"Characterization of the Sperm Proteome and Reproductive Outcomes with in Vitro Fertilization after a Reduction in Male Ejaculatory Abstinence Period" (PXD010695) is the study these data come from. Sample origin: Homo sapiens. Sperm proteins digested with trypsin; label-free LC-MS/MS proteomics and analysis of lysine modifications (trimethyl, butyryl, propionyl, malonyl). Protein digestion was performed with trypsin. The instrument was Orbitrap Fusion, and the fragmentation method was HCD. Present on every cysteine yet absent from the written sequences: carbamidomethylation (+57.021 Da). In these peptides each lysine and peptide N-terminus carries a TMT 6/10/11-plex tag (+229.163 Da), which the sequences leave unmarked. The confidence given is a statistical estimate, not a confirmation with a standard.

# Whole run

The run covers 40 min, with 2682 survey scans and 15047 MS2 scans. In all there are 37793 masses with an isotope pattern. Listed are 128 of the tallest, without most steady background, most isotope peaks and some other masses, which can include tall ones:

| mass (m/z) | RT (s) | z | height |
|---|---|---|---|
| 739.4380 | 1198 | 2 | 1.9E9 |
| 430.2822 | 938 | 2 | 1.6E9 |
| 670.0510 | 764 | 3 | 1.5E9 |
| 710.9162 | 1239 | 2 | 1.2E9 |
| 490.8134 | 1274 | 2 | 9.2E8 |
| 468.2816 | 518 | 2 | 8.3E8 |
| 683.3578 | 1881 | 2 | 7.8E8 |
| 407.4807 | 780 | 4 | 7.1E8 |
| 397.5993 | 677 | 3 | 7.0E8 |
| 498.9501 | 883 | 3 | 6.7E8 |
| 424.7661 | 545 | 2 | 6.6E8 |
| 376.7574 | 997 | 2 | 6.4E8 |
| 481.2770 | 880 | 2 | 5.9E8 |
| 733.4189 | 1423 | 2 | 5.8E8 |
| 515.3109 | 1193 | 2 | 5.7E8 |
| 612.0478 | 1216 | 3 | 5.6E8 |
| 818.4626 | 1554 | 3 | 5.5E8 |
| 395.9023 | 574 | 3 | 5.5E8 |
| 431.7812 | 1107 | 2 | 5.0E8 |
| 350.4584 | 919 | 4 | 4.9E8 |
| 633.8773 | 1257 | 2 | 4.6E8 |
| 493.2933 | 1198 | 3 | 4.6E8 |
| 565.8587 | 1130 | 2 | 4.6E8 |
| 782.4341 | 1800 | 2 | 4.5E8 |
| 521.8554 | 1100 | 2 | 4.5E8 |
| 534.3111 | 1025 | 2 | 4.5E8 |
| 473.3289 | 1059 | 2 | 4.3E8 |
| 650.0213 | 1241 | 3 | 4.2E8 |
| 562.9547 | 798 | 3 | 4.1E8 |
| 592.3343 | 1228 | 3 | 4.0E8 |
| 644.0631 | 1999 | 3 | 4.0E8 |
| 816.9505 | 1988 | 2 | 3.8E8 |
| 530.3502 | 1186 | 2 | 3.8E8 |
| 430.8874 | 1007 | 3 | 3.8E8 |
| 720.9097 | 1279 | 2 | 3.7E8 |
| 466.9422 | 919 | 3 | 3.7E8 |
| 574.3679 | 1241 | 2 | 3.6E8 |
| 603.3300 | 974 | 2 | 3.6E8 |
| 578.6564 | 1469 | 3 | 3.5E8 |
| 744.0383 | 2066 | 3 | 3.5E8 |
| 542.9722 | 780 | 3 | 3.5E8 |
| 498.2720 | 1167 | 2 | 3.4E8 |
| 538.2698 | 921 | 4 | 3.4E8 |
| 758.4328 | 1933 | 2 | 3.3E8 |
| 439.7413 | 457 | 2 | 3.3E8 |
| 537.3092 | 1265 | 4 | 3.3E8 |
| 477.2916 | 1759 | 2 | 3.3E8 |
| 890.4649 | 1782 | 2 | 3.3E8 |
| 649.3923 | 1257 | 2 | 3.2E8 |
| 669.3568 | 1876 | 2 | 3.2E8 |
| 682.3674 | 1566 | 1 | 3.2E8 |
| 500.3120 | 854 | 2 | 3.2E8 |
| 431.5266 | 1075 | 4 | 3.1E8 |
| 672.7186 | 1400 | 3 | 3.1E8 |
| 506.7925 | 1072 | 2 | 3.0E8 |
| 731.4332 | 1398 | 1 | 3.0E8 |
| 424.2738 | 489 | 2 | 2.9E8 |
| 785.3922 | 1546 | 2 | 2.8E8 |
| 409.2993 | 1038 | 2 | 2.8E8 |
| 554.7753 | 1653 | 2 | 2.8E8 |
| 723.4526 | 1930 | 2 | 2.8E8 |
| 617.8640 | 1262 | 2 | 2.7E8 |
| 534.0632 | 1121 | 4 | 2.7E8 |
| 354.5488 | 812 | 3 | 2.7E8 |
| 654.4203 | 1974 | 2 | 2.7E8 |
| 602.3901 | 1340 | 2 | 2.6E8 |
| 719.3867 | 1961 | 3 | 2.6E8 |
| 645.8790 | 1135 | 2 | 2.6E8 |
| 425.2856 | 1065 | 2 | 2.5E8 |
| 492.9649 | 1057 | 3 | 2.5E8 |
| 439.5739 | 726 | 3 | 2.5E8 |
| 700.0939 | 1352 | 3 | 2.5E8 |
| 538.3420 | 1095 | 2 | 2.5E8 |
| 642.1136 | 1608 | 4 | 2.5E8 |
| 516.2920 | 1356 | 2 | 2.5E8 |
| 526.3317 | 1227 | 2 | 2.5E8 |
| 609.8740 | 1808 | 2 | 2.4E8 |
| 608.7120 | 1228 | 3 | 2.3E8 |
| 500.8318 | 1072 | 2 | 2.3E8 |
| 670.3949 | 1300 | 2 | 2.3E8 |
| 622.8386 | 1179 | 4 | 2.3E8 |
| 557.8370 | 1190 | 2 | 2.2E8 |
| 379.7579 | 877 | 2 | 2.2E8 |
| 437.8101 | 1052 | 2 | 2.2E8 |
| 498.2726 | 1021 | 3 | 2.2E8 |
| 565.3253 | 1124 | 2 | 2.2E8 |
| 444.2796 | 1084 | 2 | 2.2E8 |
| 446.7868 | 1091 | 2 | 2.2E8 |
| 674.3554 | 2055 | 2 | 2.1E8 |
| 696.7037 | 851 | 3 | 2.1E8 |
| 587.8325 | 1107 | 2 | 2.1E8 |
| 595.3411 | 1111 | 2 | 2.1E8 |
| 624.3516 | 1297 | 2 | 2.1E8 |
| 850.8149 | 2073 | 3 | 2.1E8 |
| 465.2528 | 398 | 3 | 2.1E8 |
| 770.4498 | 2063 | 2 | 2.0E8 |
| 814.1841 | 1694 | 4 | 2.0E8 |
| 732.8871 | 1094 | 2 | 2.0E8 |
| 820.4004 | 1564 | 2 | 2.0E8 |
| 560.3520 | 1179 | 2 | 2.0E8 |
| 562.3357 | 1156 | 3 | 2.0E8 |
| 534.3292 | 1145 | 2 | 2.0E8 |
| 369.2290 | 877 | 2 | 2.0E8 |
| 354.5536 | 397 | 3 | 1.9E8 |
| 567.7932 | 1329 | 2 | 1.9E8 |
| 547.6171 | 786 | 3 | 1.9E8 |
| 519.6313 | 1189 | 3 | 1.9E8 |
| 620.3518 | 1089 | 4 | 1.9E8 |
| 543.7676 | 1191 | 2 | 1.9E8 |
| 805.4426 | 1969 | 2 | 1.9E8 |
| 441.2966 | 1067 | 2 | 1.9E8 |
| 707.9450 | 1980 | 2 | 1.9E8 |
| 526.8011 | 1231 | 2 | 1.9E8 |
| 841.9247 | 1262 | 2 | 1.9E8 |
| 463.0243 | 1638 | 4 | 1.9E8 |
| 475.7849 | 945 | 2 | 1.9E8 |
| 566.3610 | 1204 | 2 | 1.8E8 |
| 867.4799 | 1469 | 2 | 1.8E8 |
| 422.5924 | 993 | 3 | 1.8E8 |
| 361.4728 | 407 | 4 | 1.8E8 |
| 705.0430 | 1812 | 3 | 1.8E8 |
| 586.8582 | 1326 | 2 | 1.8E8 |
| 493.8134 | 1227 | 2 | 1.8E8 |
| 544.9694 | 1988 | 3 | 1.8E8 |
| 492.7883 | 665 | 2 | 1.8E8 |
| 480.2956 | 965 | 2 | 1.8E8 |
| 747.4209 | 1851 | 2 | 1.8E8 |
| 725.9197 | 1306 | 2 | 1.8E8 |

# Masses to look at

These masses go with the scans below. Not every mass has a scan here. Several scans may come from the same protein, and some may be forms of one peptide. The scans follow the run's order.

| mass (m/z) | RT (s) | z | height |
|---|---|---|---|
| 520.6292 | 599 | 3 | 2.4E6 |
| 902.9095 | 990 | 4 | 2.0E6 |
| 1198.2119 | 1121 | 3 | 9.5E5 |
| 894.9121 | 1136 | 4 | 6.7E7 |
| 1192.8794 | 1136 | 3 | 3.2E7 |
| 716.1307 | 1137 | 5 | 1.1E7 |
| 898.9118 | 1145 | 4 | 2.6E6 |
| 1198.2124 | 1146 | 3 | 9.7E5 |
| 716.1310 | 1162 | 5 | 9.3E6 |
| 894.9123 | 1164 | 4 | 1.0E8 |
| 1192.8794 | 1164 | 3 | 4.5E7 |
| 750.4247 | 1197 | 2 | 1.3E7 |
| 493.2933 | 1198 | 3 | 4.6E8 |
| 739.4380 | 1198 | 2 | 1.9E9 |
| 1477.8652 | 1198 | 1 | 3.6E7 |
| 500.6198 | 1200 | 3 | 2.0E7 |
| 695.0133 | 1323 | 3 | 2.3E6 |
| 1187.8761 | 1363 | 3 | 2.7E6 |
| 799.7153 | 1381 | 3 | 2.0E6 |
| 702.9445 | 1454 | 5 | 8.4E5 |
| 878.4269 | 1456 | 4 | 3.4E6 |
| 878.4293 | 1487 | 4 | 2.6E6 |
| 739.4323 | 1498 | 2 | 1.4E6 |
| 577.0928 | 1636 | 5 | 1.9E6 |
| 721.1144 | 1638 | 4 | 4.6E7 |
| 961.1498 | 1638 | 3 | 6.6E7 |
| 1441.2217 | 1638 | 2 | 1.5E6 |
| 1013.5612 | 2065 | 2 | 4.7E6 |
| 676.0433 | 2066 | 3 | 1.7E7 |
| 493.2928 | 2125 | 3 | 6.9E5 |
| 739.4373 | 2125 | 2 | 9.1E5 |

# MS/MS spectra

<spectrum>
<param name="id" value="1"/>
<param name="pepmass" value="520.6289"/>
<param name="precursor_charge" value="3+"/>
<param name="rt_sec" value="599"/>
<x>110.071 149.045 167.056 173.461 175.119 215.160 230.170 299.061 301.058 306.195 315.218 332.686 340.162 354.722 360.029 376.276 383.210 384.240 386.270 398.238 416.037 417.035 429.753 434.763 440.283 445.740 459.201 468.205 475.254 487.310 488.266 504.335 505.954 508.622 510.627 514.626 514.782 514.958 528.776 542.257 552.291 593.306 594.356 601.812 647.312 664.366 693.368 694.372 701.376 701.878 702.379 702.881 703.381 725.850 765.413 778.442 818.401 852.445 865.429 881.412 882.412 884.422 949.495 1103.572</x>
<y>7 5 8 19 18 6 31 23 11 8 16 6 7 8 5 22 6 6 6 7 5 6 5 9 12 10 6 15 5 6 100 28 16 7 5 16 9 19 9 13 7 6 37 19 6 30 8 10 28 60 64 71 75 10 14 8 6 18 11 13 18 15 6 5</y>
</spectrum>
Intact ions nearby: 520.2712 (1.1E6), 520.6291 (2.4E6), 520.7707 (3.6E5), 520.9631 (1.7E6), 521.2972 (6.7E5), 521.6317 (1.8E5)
ID: RAPGPSTCQK (very strong, 99%)
Source protein: A-kinase anchor protein 4 (AKAP4, Q5JQC9)
What each peak is: 594.36 b4-NH3, 230.17 intact tag, 664.37 y3, 504.34 y2, 376.28 y1, 514.96 precursor-NH3³⁺, 852.45 y5, 514.63 precursor-H2O³⁺, 765.41 y4, 440.28 b2-NH3, 528.78 b8²⁺, 778.44 b6-NH3, 306.20 b4²⁺, 354.72 b5²⁺, 398.24 b6²⁺, 552.29 y8²⁺, 487.31 y2-NH3, 949.50 y6, 386.27 b1, 332.69 y3²⁺, 383.21 y4²⁺, 475.25 y6²⁺, 1103.57 y8

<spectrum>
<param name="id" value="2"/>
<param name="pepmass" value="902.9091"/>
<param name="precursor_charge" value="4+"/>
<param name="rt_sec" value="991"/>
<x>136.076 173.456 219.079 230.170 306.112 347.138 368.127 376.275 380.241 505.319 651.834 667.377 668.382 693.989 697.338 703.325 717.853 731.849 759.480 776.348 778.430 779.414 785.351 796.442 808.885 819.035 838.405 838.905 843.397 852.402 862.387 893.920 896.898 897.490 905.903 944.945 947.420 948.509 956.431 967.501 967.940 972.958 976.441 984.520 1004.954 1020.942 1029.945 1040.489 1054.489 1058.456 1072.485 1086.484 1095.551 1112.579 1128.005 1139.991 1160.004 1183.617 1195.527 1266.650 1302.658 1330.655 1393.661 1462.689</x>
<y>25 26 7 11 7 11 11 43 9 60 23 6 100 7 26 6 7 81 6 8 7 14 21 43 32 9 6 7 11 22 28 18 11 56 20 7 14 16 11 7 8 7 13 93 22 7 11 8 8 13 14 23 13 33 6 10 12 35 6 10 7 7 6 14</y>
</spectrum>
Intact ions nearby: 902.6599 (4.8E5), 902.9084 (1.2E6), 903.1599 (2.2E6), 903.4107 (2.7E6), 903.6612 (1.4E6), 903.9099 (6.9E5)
ID: GKDTCEEDCPGSTM(diox)GYM(ox)AQSTQYEK (moderate, 70%); alternatively GKDTCEEDCP(ox)GSTM(diox)GYMAQSTQYEK (very weak, 15%); alternatively none of these (very weak, 15%)
Localization is not certain.
Source protein: A-kinase anchor protein 4 (AKAP4, Q5JQC9)
What each peak is for the leading candidate: 668.38 y3, 984.52 y6, 505.32 y2, 897.49 y5, 376.28 y1, 796.44 y4, 1183.62 y8, 1112.58 y7, 697.34 b8²⁺, 136.08 imm(Y), 779.41 y4-NH3, 1095.55 y7-NH3, 1058.46 b15²⁺, 347.14 internal-M(ox)AQ, 368.13 internal-GYM(ox), 1029.95 b14²⁺, 230.17 intact tag, 1139.99 b16²⁺, 1266.65 y9-CH4SO, 380.24 b3²⁺, 1330.66 y9, 778.43 y4-H2O, 967.50 y6-NH3, 219.08 internal-M(ox)A, 1020.94 b14-H2O²⁺, 1393.66 b8, 759.48 b3

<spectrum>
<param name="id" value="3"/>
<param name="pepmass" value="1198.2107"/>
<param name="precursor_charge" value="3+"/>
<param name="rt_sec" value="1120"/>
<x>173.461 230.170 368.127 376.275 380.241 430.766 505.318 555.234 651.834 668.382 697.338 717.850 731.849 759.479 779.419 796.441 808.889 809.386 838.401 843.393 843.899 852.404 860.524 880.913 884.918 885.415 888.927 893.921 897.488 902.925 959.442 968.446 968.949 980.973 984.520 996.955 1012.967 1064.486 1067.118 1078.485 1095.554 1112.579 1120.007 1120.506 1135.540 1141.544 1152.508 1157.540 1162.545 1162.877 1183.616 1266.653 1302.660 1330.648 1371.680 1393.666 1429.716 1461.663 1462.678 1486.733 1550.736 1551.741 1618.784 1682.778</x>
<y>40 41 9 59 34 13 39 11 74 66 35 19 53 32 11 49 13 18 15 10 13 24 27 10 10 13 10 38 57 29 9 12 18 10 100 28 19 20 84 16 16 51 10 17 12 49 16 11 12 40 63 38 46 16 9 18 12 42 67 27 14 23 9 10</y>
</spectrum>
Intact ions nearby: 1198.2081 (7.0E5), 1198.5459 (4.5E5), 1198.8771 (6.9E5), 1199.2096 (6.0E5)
ID: GKDTCEEDCPGSTM(ox)GYM(ox)AQSTQYEK (very strong, 98%)
Source protein: A-kinase anchor protein 4 (AKAP4, Q5JQC9)
What each peak is: 984.52 y6, 668.38 y3, 1183.62 y8, 376.28 y1, 897.49 y5, 1112.58 y7, 796.44 y4, 230.17 intact tag, 505.32 y2, 1266.65 y9-CH4SO, 697.34 b8²⁺, 380.24 b3²⁺, 759.48 b3, 1486.73 y11-CH4SO, 860.52 b4, 1551.74 y11 isotope, 1393.67 b8, 1330.65 y9, 1095.55 y7-NH3, 1550.74 y11, 430.77 b4²⁺, 1429.72 y10-CH4SO, 779.42 y4-NH3, 368.13 internal-M(ox)GY

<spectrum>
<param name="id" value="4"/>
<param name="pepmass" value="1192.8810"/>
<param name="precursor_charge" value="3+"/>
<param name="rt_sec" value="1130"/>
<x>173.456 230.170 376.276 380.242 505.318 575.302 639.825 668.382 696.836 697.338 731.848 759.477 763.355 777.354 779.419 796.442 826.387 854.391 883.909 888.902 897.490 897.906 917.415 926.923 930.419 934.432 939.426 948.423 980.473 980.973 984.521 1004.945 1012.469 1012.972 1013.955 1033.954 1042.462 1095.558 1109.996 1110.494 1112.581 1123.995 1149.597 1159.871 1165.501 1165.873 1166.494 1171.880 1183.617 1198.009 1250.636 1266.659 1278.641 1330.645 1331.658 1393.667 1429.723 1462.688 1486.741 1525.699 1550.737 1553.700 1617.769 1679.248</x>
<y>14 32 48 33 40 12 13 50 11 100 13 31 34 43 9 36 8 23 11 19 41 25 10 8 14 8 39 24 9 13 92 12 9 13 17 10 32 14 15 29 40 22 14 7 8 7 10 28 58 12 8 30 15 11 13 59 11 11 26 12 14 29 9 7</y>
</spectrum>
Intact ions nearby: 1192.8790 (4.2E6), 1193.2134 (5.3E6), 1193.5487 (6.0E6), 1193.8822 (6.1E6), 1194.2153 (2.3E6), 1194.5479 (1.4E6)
Compared with scan 3, the neutral mass is about 15.99 Da lighter. Recurring here: that scan's y3, y4, y5, y6, y7, y8, y9 and y11.
ID: GKDTCEEDCPGSTMGYM(ox)AQSTQYEK (very strong, 99%)
Source protein: A-kinase anchor protein 4 (AKAP4, Q5JQC9)
What each peak is: 697.34 b8²⁺, 984.52 y6, 1393.67 b8, 1183.62 y8, 668.38 y3, 376.28 y1, 777.35 b9²⁺, 897.49 y5, 505.32 y2, 1112.58 y7, 939.43 b13-H2O²⁺, 796.44 y4, 380.24 b3²⁺, 230.17 intact tag, 1042.46 b15²⁺, 759.48 b3, 1266.66 y9-CH4SO, 1553.70 b9, 1486.74 y11-CH4SO, 897.91 b12²⁺, 948.42 b13²⁺, 854.39 b11²⁺, 1124.00 b16²⁺, 888.90 b12-H2O²⁺, 1013.96 b14²⁺, 1278.64 b7, 1550.74 y11, 1149.60 b6, 1095.56 y7-NH3, 639.83 b7²⁺, 980.97 y16-CH4SO²⁺ isotope, 1012.97 y16²⁺ isotope, 1331.66 y9 isotope, 1525.70 a9, 575.30 b6²⁺, 1004.95 b14-H2O²⁺, 1330.65 y9, 1429.72 y10-CH4SO, 1033.95 b15-NH3²⁺, 779.42 y4-NH3, 980.47 y16-CH4SO²⁺, 1617.77 y12-CH4SO, 1012.47 y16²⁺, 926.92 y14-NH3²⁺

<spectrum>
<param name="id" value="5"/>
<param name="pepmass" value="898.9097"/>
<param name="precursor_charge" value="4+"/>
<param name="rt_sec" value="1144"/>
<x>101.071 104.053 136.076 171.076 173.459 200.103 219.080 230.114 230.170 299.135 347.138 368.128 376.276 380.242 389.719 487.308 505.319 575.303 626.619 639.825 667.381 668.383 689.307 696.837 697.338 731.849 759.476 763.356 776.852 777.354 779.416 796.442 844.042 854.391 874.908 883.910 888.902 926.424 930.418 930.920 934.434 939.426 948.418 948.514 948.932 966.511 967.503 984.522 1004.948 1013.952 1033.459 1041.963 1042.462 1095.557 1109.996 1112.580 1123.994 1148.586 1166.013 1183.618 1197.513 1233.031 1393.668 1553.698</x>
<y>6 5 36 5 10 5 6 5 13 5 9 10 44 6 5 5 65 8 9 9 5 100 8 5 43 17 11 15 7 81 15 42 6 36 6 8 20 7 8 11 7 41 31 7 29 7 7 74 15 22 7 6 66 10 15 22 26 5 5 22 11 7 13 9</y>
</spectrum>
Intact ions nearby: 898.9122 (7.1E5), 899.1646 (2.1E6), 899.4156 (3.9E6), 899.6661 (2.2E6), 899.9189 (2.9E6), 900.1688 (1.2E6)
The same neutral mass as scan 3, in a different charge state and at about the same time. The peaks in common include scan 3's b8²⁺, y1, y2, y3, y4, y6, y7 and y8.
ID: GKDTCEEDCPGSTM(ox)GYM(ox)AQSTQYEK (very strong, 99%)
Source protein: A-kinase anchor protein 4 (AKAP4, Q5JQC9)
What each peak is: 668.38 y3, 777.35 b9²⁺, 984.52 y6, 505.32 y2, 376.28 y1, 697.34 b8²⁺, 796.44 y4, 939.43 b13-H2O²⁺, 854.39 b11²⁺, 136.08 imm(Y), 1112.58 y7, 1183.62 y8, 888.90 b12-H2O²⁺, 779.42 y4-NH3, 230.17 intact tag, 1393.67 b8, 759.48 b3, 1095.56 y7-NH3, 368.13 internal-M(ox)GY, 347.14 internal-M(ox)AQ, 639.83 b7²⁺, 1553.70 b9, 575.30 b6²⁺, 967.50 y6-NH3, 934.43 y14-H2O²⁺, 966.51 y6-H2O, 219.08 internal-M(ox)A, 380.24 b3²⁺, 101.07 imm(Q), 200.10 internal-AQ, 230.11 internal-TQ, 389.72 y4-H2O²⁺, 104.05 imm(M), 487.31 y2-H2O

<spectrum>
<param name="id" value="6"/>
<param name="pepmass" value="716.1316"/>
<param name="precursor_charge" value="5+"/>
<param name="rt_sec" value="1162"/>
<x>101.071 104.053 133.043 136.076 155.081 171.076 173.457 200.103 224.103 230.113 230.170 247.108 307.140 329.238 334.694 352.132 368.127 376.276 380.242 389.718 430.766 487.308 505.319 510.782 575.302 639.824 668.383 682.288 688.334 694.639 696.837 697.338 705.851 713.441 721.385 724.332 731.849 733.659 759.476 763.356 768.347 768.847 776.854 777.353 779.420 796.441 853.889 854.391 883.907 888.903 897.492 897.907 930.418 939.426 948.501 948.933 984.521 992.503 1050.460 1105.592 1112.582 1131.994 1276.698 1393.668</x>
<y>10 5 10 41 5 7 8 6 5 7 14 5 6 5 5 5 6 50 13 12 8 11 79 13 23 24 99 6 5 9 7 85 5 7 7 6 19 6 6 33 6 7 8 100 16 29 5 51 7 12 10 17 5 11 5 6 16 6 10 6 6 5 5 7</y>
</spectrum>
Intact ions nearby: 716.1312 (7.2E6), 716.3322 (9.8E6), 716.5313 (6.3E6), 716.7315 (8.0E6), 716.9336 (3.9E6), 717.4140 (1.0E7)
The same neutral mass as scan 4, at another charge. A modification may sit on another residue here, which would move the fragments between the two sites. The peaks in common include scan 4's b12²⁺, y1, y2, y3, y4, y5, y6 and y7.
ID: GKDTCEEDCPGSTM(ox)GYMAQSTQYEK (strong, 95%); alternatively GKDTCEEDCPGSTMGYM(ox)AQSTQYEK (very weak, 5%)
Localization is not certain.
Source protein: A-kinase anchor protein 4 (AKAP4, Q5JQC9)
What each peak is for the leading candidate: 777.35 b9²⁺, 668.38 y3, 697.34 b8²⁺, 505.32 y2, 854.39 b11²⁺, 376.28 y1, 136.08 imm(Y), 796.44 y4, 639.82 b7²⁺, 575.30 b6²⁺, 897.91 b12²⁺, 984.52 y6, 779.42 y4-NH3, 230.17 intact tag, 510.78 b5²⁺, 380.24 b3²⁺, 389.72 y4-H2O²⁺, 888.90 b12-H2O²⁺, 939.43 b13-H2O²⁺, 487.31 y2-H2O, 1050.46 b15²⁺, 897.49 y5, 133.04 imm(C(cam)), 101.07 imm(Q), 430.77 b4²⁺, 230.11 internal-TQ, 768.85 b9-NH3²⁺, 1393.67 b8, 200.10 internal-AQ, 759.48 b3, 768.35 b9-H2O²⁺, 368.13 internal-M(ox)GY, 1112.58 y7, 334.69 y3²⁺, 104.05 imm(M), 155.08 internal-PG, 688.33 b8-H2O²⁺, 1131.99 b16²⁺, 352.13 internal-GYM

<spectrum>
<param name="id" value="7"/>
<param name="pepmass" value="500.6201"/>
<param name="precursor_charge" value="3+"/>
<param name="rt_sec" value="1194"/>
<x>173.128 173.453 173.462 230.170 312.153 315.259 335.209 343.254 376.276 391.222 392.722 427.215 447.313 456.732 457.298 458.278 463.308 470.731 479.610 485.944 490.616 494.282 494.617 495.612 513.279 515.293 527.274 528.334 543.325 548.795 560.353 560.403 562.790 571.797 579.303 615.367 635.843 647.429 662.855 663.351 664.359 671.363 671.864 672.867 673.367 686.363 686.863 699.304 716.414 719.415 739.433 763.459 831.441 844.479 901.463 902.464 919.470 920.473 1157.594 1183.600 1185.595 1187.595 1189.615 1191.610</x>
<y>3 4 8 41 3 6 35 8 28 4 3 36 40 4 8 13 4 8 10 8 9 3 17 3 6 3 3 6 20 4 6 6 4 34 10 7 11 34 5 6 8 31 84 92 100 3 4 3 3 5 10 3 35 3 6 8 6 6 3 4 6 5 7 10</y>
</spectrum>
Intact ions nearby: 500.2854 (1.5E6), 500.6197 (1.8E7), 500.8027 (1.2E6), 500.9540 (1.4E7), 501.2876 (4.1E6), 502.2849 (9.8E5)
ID: INASTDSLAK + a sodium ion in place of a proton (+21.982 Da) (site open) (strong, 90%)
Source protein: A-kinase anchor protein 4 (AKAP4, Q5JQC9)
What each peak is: 230.17 intact tag, 447.31 y2, 647.43 y4, 376.28 y1, 494.62 precursor-H2O³⁺, 579.30 y9²⁺, 343.25 b1, 457.30 b2, 615.37 b4, 513.28 y8-H2O²⁺, 315.26 a1, 528.33 b3, 716.41 b5, 1157.59 y9, 392.72 y5²⁺

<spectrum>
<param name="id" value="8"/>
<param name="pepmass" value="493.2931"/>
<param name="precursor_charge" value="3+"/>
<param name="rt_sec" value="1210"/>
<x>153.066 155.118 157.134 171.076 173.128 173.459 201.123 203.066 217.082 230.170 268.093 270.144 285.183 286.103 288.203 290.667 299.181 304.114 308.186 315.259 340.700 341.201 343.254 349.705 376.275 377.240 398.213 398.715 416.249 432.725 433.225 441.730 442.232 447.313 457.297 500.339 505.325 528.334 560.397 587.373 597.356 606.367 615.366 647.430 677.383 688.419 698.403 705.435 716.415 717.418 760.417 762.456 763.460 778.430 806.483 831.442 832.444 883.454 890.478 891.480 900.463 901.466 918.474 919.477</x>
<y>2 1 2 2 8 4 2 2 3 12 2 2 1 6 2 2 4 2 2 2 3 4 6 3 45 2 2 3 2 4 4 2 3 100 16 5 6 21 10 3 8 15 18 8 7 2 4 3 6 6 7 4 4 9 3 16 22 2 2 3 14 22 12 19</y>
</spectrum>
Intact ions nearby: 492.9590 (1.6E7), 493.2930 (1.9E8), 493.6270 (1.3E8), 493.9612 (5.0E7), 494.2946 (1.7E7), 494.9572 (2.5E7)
Against scan 7, the neutral mass is about 21.98 Da lighter. Recurring here: scan 7's b1, b2, b3, b4, b5, y1, y2 and y4.
ID: INASTDSLAK (very strong, 99%)
Source protein: A-kinase anchor protein 4 (AKAP4, Q5JQC9)
What each peak is: 447.31 y2, 376.28 y1, 528.33 b3, 615.37 b4, 831.44 b6, 457.30 b2, 900.46 b7-H2O, 230.17 intact tag, 918.47 b7, 560.40 y3, 173.13 internal-SL-CO, 597.36 b4-H2O, 647.43 y4, 343.25 b1, 286.10 internal-STD-H2O, 716.42 b5, 500.34 a3, 762.46 y5, 698.40 b5-H2O, 217.08 internal-TD, 587.37 a4, 315.26 a1, 304.11 internal-STD, 201.12 internal-SL, 203.07 internal-DS, 890.48 a7, 688.42 a5

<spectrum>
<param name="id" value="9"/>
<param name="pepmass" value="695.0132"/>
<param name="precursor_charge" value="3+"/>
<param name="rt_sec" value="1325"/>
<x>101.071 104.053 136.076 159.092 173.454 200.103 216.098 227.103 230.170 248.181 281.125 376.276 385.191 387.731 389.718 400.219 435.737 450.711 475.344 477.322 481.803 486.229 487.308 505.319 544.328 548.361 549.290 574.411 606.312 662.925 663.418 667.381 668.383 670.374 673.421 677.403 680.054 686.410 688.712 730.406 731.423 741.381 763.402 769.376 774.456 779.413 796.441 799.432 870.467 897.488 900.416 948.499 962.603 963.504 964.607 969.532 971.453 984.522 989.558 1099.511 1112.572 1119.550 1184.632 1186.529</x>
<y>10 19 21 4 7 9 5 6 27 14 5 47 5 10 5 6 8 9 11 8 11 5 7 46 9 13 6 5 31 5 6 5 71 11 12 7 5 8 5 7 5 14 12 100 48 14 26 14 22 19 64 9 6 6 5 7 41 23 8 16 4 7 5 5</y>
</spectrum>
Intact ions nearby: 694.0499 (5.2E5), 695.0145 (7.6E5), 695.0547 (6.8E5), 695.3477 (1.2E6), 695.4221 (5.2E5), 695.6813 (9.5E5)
Relative to scan 4, the neutral mass is about 1493.60 Da lighter. Recurring here: scan 4's y1, y2, y3, y4, y5, y6 and y7.
ID: STMGYMAQSTQYEK (very strong, 99%)
Source protein: A-kinase anchor protein 4 (AKAP4, Q5JQC9)
What each peak is: 769.38 b5, 668.38 y3, 900.42 b6, 376.28 y1, 505.32 y2, 971.45 b7, 606.31 b4, 230.17 intact tag, 796.44 y4, 984.52 y6, 136.08 imm(Y), 897.49 y5, 104.05 imm(M), 1099.51 b8, 779.41 y4-NH3, 741.38 a5, 101.07 imm(Q), 200.10 internal-AQ, 487.31 y2-H2O, 549.29 b3, 216.10 internal-QS, 389.72 y4-H2O²⁺, 1112.57 y7

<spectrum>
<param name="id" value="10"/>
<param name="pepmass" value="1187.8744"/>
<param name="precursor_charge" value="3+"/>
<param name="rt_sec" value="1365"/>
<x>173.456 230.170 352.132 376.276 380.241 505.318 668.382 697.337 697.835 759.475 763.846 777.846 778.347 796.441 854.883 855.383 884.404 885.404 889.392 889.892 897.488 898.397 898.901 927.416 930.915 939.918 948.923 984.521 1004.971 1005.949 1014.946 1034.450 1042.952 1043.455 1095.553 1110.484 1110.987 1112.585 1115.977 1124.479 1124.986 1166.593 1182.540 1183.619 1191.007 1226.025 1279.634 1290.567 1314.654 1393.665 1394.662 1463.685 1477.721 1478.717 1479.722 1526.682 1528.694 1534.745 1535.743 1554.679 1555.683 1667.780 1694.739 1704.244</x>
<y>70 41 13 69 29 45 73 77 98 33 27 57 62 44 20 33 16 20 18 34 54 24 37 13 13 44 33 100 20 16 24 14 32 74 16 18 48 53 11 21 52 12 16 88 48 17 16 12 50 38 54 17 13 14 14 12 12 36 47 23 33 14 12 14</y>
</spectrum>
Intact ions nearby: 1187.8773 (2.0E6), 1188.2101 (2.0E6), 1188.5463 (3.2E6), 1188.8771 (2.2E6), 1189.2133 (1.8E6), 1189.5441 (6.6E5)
ID: not identified

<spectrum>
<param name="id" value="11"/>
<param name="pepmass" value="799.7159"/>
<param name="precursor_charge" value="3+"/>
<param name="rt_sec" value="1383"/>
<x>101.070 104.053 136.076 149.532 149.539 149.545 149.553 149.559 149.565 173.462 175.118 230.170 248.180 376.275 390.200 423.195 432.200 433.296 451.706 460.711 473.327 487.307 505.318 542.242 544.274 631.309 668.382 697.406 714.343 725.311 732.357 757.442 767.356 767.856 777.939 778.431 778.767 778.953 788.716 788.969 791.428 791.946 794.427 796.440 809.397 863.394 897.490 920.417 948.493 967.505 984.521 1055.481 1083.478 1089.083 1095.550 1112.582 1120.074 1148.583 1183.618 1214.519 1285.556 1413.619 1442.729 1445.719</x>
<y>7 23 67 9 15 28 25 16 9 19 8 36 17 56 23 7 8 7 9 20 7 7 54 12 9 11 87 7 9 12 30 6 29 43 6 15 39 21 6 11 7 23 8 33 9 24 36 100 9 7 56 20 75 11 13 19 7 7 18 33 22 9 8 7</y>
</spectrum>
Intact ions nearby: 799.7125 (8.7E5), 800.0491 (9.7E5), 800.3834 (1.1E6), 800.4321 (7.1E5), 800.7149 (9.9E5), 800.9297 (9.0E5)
Against scan 9, the neutral mass is about 314.11 Da heavier. The peaks in common include scan 9's y1, y2, y3, y4, y5, y6 and y7. Moved by the same mass: that scan's b3 to 863.39 (b6 here), b4 to 920.42 (b7 here), b5 to 1083.48 (b8 here), b6 to 1214.52 (b9 here), b7 to 1285.56 (b10 here).
ID: CPGSTMGYMAQSTQYEK (very strong, 99%)
Source protein: A-kinase anchor protein 4 (AKAP4, Q5JQC9)
What each peak is: 920.42 b7, 668.38 y3, 1083.48 b8, 136.08 imm(Y), 984.52 y6, 376.28 y1, 505.32 y2, 897.49 y5, 230.17 intact tag, 1214.52 b9, 796.44 y4, 732.36 b5, 863.39 b6, 390.20 b1, 104.05 imm(M), 1285.56 b10, 1055.48 a8, 1112.58 y7, 1183.62 y8, 778.43 y4-H2O, 1095.55 y7-NH3, 631.31 b4, 544.27 b3, 1413.62 b11, 714.34 b5-H2O, 967.51 y6-NH3, 101.07 imm(Q), 487.31 y2-H2O

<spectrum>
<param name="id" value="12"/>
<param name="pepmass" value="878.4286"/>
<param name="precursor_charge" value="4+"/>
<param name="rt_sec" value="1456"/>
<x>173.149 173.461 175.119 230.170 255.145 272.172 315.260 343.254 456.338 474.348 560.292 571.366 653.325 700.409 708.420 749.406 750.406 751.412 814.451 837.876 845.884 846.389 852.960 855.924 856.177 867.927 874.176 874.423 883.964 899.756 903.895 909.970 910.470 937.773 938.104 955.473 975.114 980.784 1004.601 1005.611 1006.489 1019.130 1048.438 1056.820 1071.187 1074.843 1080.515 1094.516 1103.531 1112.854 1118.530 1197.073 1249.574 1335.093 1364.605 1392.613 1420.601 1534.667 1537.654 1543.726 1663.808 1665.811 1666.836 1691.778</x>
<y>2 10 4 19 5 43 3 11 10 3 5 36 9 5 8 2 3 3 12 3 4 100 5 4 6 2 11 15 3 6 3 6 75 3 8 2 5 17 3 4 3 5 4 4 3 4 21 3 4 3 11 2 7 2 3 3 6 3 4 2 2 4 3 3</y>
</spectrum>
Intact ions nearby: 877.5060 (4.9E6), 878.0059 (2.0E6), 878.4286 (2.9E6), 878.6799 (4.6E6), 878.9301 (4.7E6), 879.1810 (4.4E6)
ID: LLN(deam)ENPFKCEDPCEGENKCSEPR (very strong, 99%)
Source protein: A-kinase anchor protein 4 (AKAP4, Q5JQC9)
What each peak is: 846.39 y12²⁺, 910.47 b11²⁺, 272.17 y2, 571.37 b3, 1080.52 b21³⁺, 230.17 intact tag, 980.78 y20³⁺, 874.42 precursor-NH3⁴⁺ isotope, 814.45 b5, 343.25 b1, 874.18 precursor-NH3⁴⁺, 456.34 b2, 653.33 y9²⁺, 938.10 y19³⁺ isotope, 708.42 b8²⁺, 899.76 y18³⁺, 255.15 y2-NH3, 700.41 b4, 1019.13 y21³⁺, 560.29 y7²⁺, 852.96 b10²⁺, 1056.82 y22³⁺, 1048.44 y15²⁺, 175.12 y1, 1103.53 b14²⁺, 837.88 y12-NH3²⁺, 315.26 a1, 1006.49 internal-PFKCED, 937.77 y19³⁺, 1691.78 y12, 903.90 y13²⁺

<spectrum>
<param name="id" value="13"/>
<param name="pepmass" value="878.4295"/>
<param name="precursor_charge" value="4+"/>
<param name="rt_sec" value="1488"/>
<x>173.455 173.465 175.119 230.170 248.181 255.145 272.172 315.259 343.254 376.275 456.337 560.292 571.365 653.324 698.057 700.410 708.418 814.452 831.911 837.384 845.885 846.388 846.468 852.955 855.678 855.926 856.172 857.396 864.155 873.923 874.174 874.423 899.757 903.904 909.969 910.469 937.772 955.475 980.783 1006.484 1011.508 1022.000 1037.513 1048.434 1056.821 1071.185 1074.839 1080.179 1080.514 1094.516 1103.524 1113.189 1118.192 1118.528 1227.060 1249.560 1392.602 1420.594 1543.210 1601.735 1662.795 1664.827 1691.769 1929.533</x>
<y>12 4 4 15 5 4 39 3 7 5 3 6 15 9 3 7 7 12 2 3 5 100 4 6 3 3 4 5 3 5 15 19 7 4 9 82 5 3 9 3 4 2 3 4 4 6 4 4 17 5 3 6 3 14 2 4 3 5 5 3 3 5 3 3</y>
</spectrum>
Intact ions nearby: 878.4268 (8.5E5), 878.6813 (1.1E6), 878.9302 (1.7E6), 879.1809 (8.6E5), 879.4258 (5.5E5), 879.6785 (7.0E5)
The same precursor as scan 12. Recurring here: scan 12's y12, y12²⁺, y13²⁺, y15²⁺, y18³⁺, y19³⁺, y20³⁺ and y22³⁺.
ID: LLN(deam)ENPFKCEDPCEGENKCSEPR (very strong, 99%)
Source protein: A-kinase anchor protein 4 (AKAP4, Q5JQC9)
What each peak is: 846.39 y12²⁺, 910.47 b11²⁺, 272.17 y2, 874.42 precursor-NH3⁴⁺ isotope, 1080.51 b21³⁺, 230.17 intact tag, 874.17 precursor-NH3⁴⁺, 571.37 b3, 814.45 b5, 980.78 y20³⁺, 653.32 y9²⁺, 899.76 y18³⁺, 343.25 b1, 708.42 b8²⁺, 700.41 b4, 852.96 b10²⁺, 560.29 y7²⁺, 873.92 precursor-H2O⁴⁺, 937.77 y19³⁺, 1048.43 y15²⁺, 255.15 y2-NH3, 903.90 y13²⁺, 175.12 y1, 1056.82 y22³⁺, 315.26 a1, 1691.77 y12, 456.34 b2, 1006.48 internal-PFKCED, 837.38 y12-H2O²⁺, 1103.52 b14²⁺, 1227.06 y16²⁺

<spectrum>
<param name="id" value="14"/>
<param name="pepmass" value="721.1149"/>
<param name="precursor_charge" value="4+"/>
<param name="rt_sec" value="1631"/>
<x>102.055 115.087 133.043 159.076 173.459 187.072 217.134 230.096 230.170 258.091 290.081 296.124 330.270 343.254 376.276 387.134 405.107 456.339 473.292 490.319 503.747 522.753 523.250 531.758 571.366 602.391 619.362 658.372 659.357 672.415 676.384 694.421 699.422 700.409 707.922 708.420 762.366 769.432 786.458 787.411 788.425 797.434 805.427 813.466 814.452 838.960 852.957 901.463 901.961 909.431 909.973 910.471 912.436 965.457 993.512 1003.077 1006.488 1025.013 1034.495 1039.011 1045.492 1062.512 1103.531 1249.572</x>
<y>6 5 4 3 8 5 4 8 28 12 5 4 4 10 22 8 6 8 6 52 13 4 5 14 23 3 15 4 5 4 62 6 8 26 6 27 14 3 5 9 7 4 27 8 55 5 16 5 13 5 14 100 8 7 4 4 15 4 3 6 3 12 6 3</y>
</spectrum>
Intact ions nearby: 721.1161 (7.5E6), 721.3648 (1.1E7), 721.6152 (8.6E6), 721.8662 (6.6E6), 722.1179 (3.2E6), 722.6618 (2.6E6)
Relative to scan 12, this peptide measures about 629.25 Da lighter. The peaks in common include that scan's b2, b3, b4, b5, b8²⁺, b10²⁺, b11²⁺ and b14²⁺. Shifted by that mass, divided by the ion's charge: that scan's y12 to 1062.51 (y7 here), y12²⁺ to 531.76 (y7²⁺ here).
ID: LLN(deam)ENPFKCEDPCEGENK (very strong, 98%)
Source protein: A-kinase anchor protein 4 (AKAP4, Q5JQC9)
What each peak is: 910.47 b11²⁺, 676.38 y4, 814.45 b5, 490.32 y2, 230.17 intact tag, 805.43 y5, 708.42 b8²⁺, 700.41 b4, 571.37 b3, 376.28 y1, 852.96 b10²⁺, 1006.49 internal-PFKCED, 619.36 y3, 762.37 internal-KCED, 531.76 y7²⁺, 901.96 b11-NH3²⁺, 1062.51 y7, 258.09 internal-PC, 343.25 b1, 787.41 y5-H2O, 456.34 b2, 387.13 internal-PCE, 230.10 internal-PC-CO, 912.44 y11²⁺, 965.46 y6, 473.29 y2-NH3, 1103.53 b14²⁺, 102.06 imm(E), 1039.01 b13²⁺, 405.11 internal-CED, 901.46 b11-H2O²⁺, 786.46 a5, 659.36 y4-NH3, 290.08 internal-CE, 523.25 y7-NH3²⁺, 187.07 internal-EG, 522.75 y7-H2O²⁺, 658.37 y4-H2O, 133.04 imm(C(cam)), 672.42 a4, 1034.50 y13²⁺, 602.39 internal-PFK, 1045.49 y7-NH3, 159.08 internal-EG-CO

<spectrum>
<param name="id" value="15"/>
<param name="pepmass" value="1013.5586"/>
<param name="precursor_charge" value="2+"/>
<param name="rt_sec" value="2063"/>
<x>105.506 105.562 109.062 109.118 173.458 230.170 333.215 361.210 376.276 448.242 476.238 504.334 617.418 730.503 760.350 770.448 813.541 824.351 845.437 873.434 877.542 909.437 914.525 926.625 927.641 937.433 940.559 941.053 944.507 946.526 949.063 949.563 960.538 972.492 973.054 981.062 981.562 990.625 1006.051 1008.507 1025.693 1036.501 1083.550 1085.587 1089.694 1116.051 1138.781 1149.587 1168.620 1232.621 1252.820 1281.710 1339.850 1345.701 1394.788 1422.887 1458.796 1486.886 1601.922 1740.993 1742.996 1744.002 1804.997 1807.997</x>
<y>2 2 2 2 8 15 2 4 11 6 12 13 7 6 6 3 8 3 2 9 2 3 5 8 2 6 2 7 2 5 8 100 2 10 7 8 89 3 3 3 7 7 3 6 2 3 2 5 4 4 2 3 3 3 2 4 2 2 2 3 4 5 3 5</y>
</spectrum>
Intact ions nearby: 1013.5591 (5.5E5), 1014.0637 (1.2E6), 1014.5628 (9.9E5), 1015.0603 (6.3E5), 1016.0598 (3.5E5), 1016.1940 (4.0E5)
ID: MDM(ox)SNIVLM(ox)LIQK (very strong, 99%)
Source protein: A-kinase anchor protein 4 (AKAP4, Q5JQC9)
What each peak is: 981.56 precursor-CH4SO²⁺, 230.17 intact tag, 504.33 y2, 476.24 b2, 376.28 y1, 873.43 b6-CH4SO, 813.54 y5-CH4SO, 926.63 y6-CH4SO, 1025.69 y7-CH4SO, 617.42 y3, 1036.50 b7, 1085.59 b8-CH4SO, 448.24 a2, 937.43 b6, 730.50 y4, 760.35 b5-CH4SO, 1149.59 b8, 361.21 b1, 1232.62 b9-CH4SO, 1345.70 b10-CH4SO, 990.63 y6, 824.35 b5, 909.44 a6, 1008.51 a7, 1339.85 y10-CH4SO, 1486.89 y11-CH4SO, 1089.69 y7, 1252.82 y9-CH4SO, 877.54 y5, 1458.80 b11-CH4SO, 333.22 a1, 1138.78 y8-CH4SO, 1601.92 y12-CH4SO

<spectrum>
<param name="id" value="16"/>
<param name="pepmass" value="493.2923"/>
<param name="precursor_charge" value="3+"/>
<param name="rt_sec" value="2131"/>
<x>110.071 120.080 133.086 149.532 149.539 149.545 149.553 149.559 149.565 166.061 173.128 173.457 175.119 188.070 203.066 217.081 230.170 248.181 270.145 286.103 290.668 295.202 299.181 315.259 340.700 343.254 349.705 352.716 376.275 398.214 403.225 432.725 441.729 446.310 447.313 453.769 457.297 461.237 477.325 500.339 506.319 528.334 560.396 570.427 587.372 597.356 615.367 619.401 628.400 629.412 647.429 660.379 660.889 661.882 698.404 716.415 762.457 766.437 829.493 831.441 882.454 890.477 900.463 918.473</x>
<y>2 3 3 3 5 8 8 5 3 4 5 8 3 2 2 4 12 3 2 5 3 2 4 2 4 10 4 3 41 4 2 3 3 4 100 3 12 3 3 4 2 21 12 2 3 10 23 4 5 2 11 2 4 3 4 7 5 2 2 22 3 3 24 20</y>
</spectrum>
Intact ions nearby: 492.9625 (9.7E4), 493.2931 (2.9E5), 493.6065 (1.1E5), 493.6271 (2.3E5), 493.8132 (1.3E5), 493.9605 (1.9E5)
Same precursor as scan 8, but 15 min later. The peaks in common include scan 8's b5, b6, b7, y1, y2, y3, y4 and y5.
ID: INASTDSLAK (very strong, 99%)
Source protein: A-kinase anchor protein 4 (AKAP4, Q5JQC9)
What each peak is: 447.31 y2, 376.28 y1, 900.46 b7-H2O, 615.37 b4, 831.44 b6, 528.33 b3, 918.47 b7, 230.17 intact tag, 457.30 b2, 560.40 y3, 647.43 y4, 343.25 b1, 597.36 b4-H2O, 716.42 b5, 762.46 y5, 500.34 a3, 698.40 b5-H2O, 217.08 internal-TD, 587.37 a4, 890.48 a7, 315.26 a1, 629.41 y4-H2O, 203.07 internal-DS

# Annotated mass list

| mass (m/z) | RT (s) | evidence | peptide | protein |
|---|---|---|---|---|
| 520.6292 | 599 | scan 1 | RAPGPSTCQK | AKAP4 |
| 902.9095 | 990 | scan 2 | GKDTCEEDCPGSTM(diox)GYM(ox)AQSTQYEK (site uncertain) | AKAP4 |
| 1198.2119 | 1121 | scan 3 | GKDTCEEDCPGSTM(ox)GYM(ox)AQSTQYEK | AKAP4 |
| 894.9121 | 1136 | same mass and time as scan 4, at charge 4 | GKDTCEEDCPGSTMGYM(ox)AQSTQYEK | AKAP4 |
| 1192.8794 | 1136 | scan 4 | GKDTCEEDCPGSTMGYM(ox)AQSTQYEK | AKAP4 |
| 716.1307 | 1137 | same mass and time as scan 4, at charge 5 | GKDTCEEDCPGSTMGYM(ox)AQSTQYEK | AKAP4 |
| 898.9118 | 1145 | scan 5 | GKDTCEEDCPGSTM(ox)GYM(ox)AQSTQYEK | AKAP4 |
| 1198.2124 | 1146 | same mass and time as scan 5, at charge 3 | GKDTCEEDCPGSTM(ox)GYM(ox)AQSTQYEK | AKAP4 |
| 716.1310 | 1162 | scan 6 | GKDTCEEDCPGSTM(ox)GYMAQSTQYEK (site uncertain) | AKAP4 |
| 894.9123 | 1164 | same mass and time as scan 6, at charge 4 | GKDTCEEDCPGSTM(ox)GYMAQSTQYEK (site uncertain) | AKAP4 |
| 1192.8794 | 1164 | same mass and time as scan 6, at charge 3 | GKDTCEEDCPGSTM(ox)GYMAQSTQYEK (site uncertain) | AKAP4 |
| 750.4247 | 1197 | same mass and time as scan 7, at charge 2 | INASTDSLAK with a sodium ion in place of a proton (+21.982 Da) (unlocalised) | AKAP4 |
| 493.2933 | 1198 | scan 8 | INASTDSLAK | AKAP4 |
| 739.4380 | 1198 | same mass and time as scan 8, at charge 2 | INASTDSLAK | AKAP4 |
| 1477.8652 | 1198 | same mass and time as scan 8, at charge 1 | INASTDSLAK | AKAP4 |
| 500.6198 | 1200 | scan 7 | INASTDSLAK + a sodium ion in place of a proton (+21.982 Da) (site open) | AKAP4 |
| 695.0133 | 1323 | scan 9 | STMGYMAQSTQYEK | AKAP4 |
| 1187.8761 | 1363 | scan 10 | no label | - |
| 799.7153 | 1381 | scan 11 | CPGSTMGYMAQSTQYEK | AKAP4 |
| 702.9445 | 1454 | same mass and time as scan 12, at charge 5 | LLN(deam)ENPFKCEDPCEGENKCSEPR | AKAP4 |
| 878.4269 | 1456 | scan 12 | LLN(deam)ENPFKCEDPCEGENKCSEPR | AKAP4 |
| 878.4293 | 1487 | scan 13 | LLN(deam)ENPFKCEDPCEGENKCSEPR | AKAP4 |
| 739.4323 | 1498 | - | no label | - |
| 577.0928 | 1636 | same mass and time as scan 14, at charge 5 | LLN(deam)ENPFKCEDPCEGENK | AKAP4 |
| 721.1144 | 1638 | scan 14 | LLN(deam)ENPFKCEDPCEGENK | AKAP4 |
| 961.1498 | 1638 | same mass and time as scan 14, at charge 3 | LLN(deam)ENPFKCEDPCEGENK | AKAP4 |
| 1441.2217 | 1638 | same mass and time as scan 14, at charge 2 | LLN(deam)ENPFKCEDPCEGENK | AKAP4 |
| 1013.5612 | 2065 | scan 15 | MDM(ox)SNIVLM(ox)LIQK | AKAP4 |
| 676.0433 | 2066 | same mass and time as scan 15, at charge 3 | MDM(ox)SNIVLM(ox)LIQK | AKAP4 |
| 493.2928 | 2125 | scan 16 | INASTDSLAK | AKAP4 |
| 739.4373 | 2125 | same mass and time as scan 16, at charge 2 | INASTDSLAK | AKAP4 |

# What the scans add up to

- Scans 1, 2, 3, 4, 5, 6, 7, 8, 9, 11, 12, 13, 14, 15 and 16: 8 peptides of A-kinase anchor protein 4 (AKAP4, Q5JQC9). These scans cover residues 533-542, 562-586, 605-614 and 624-659 of its 854 residues.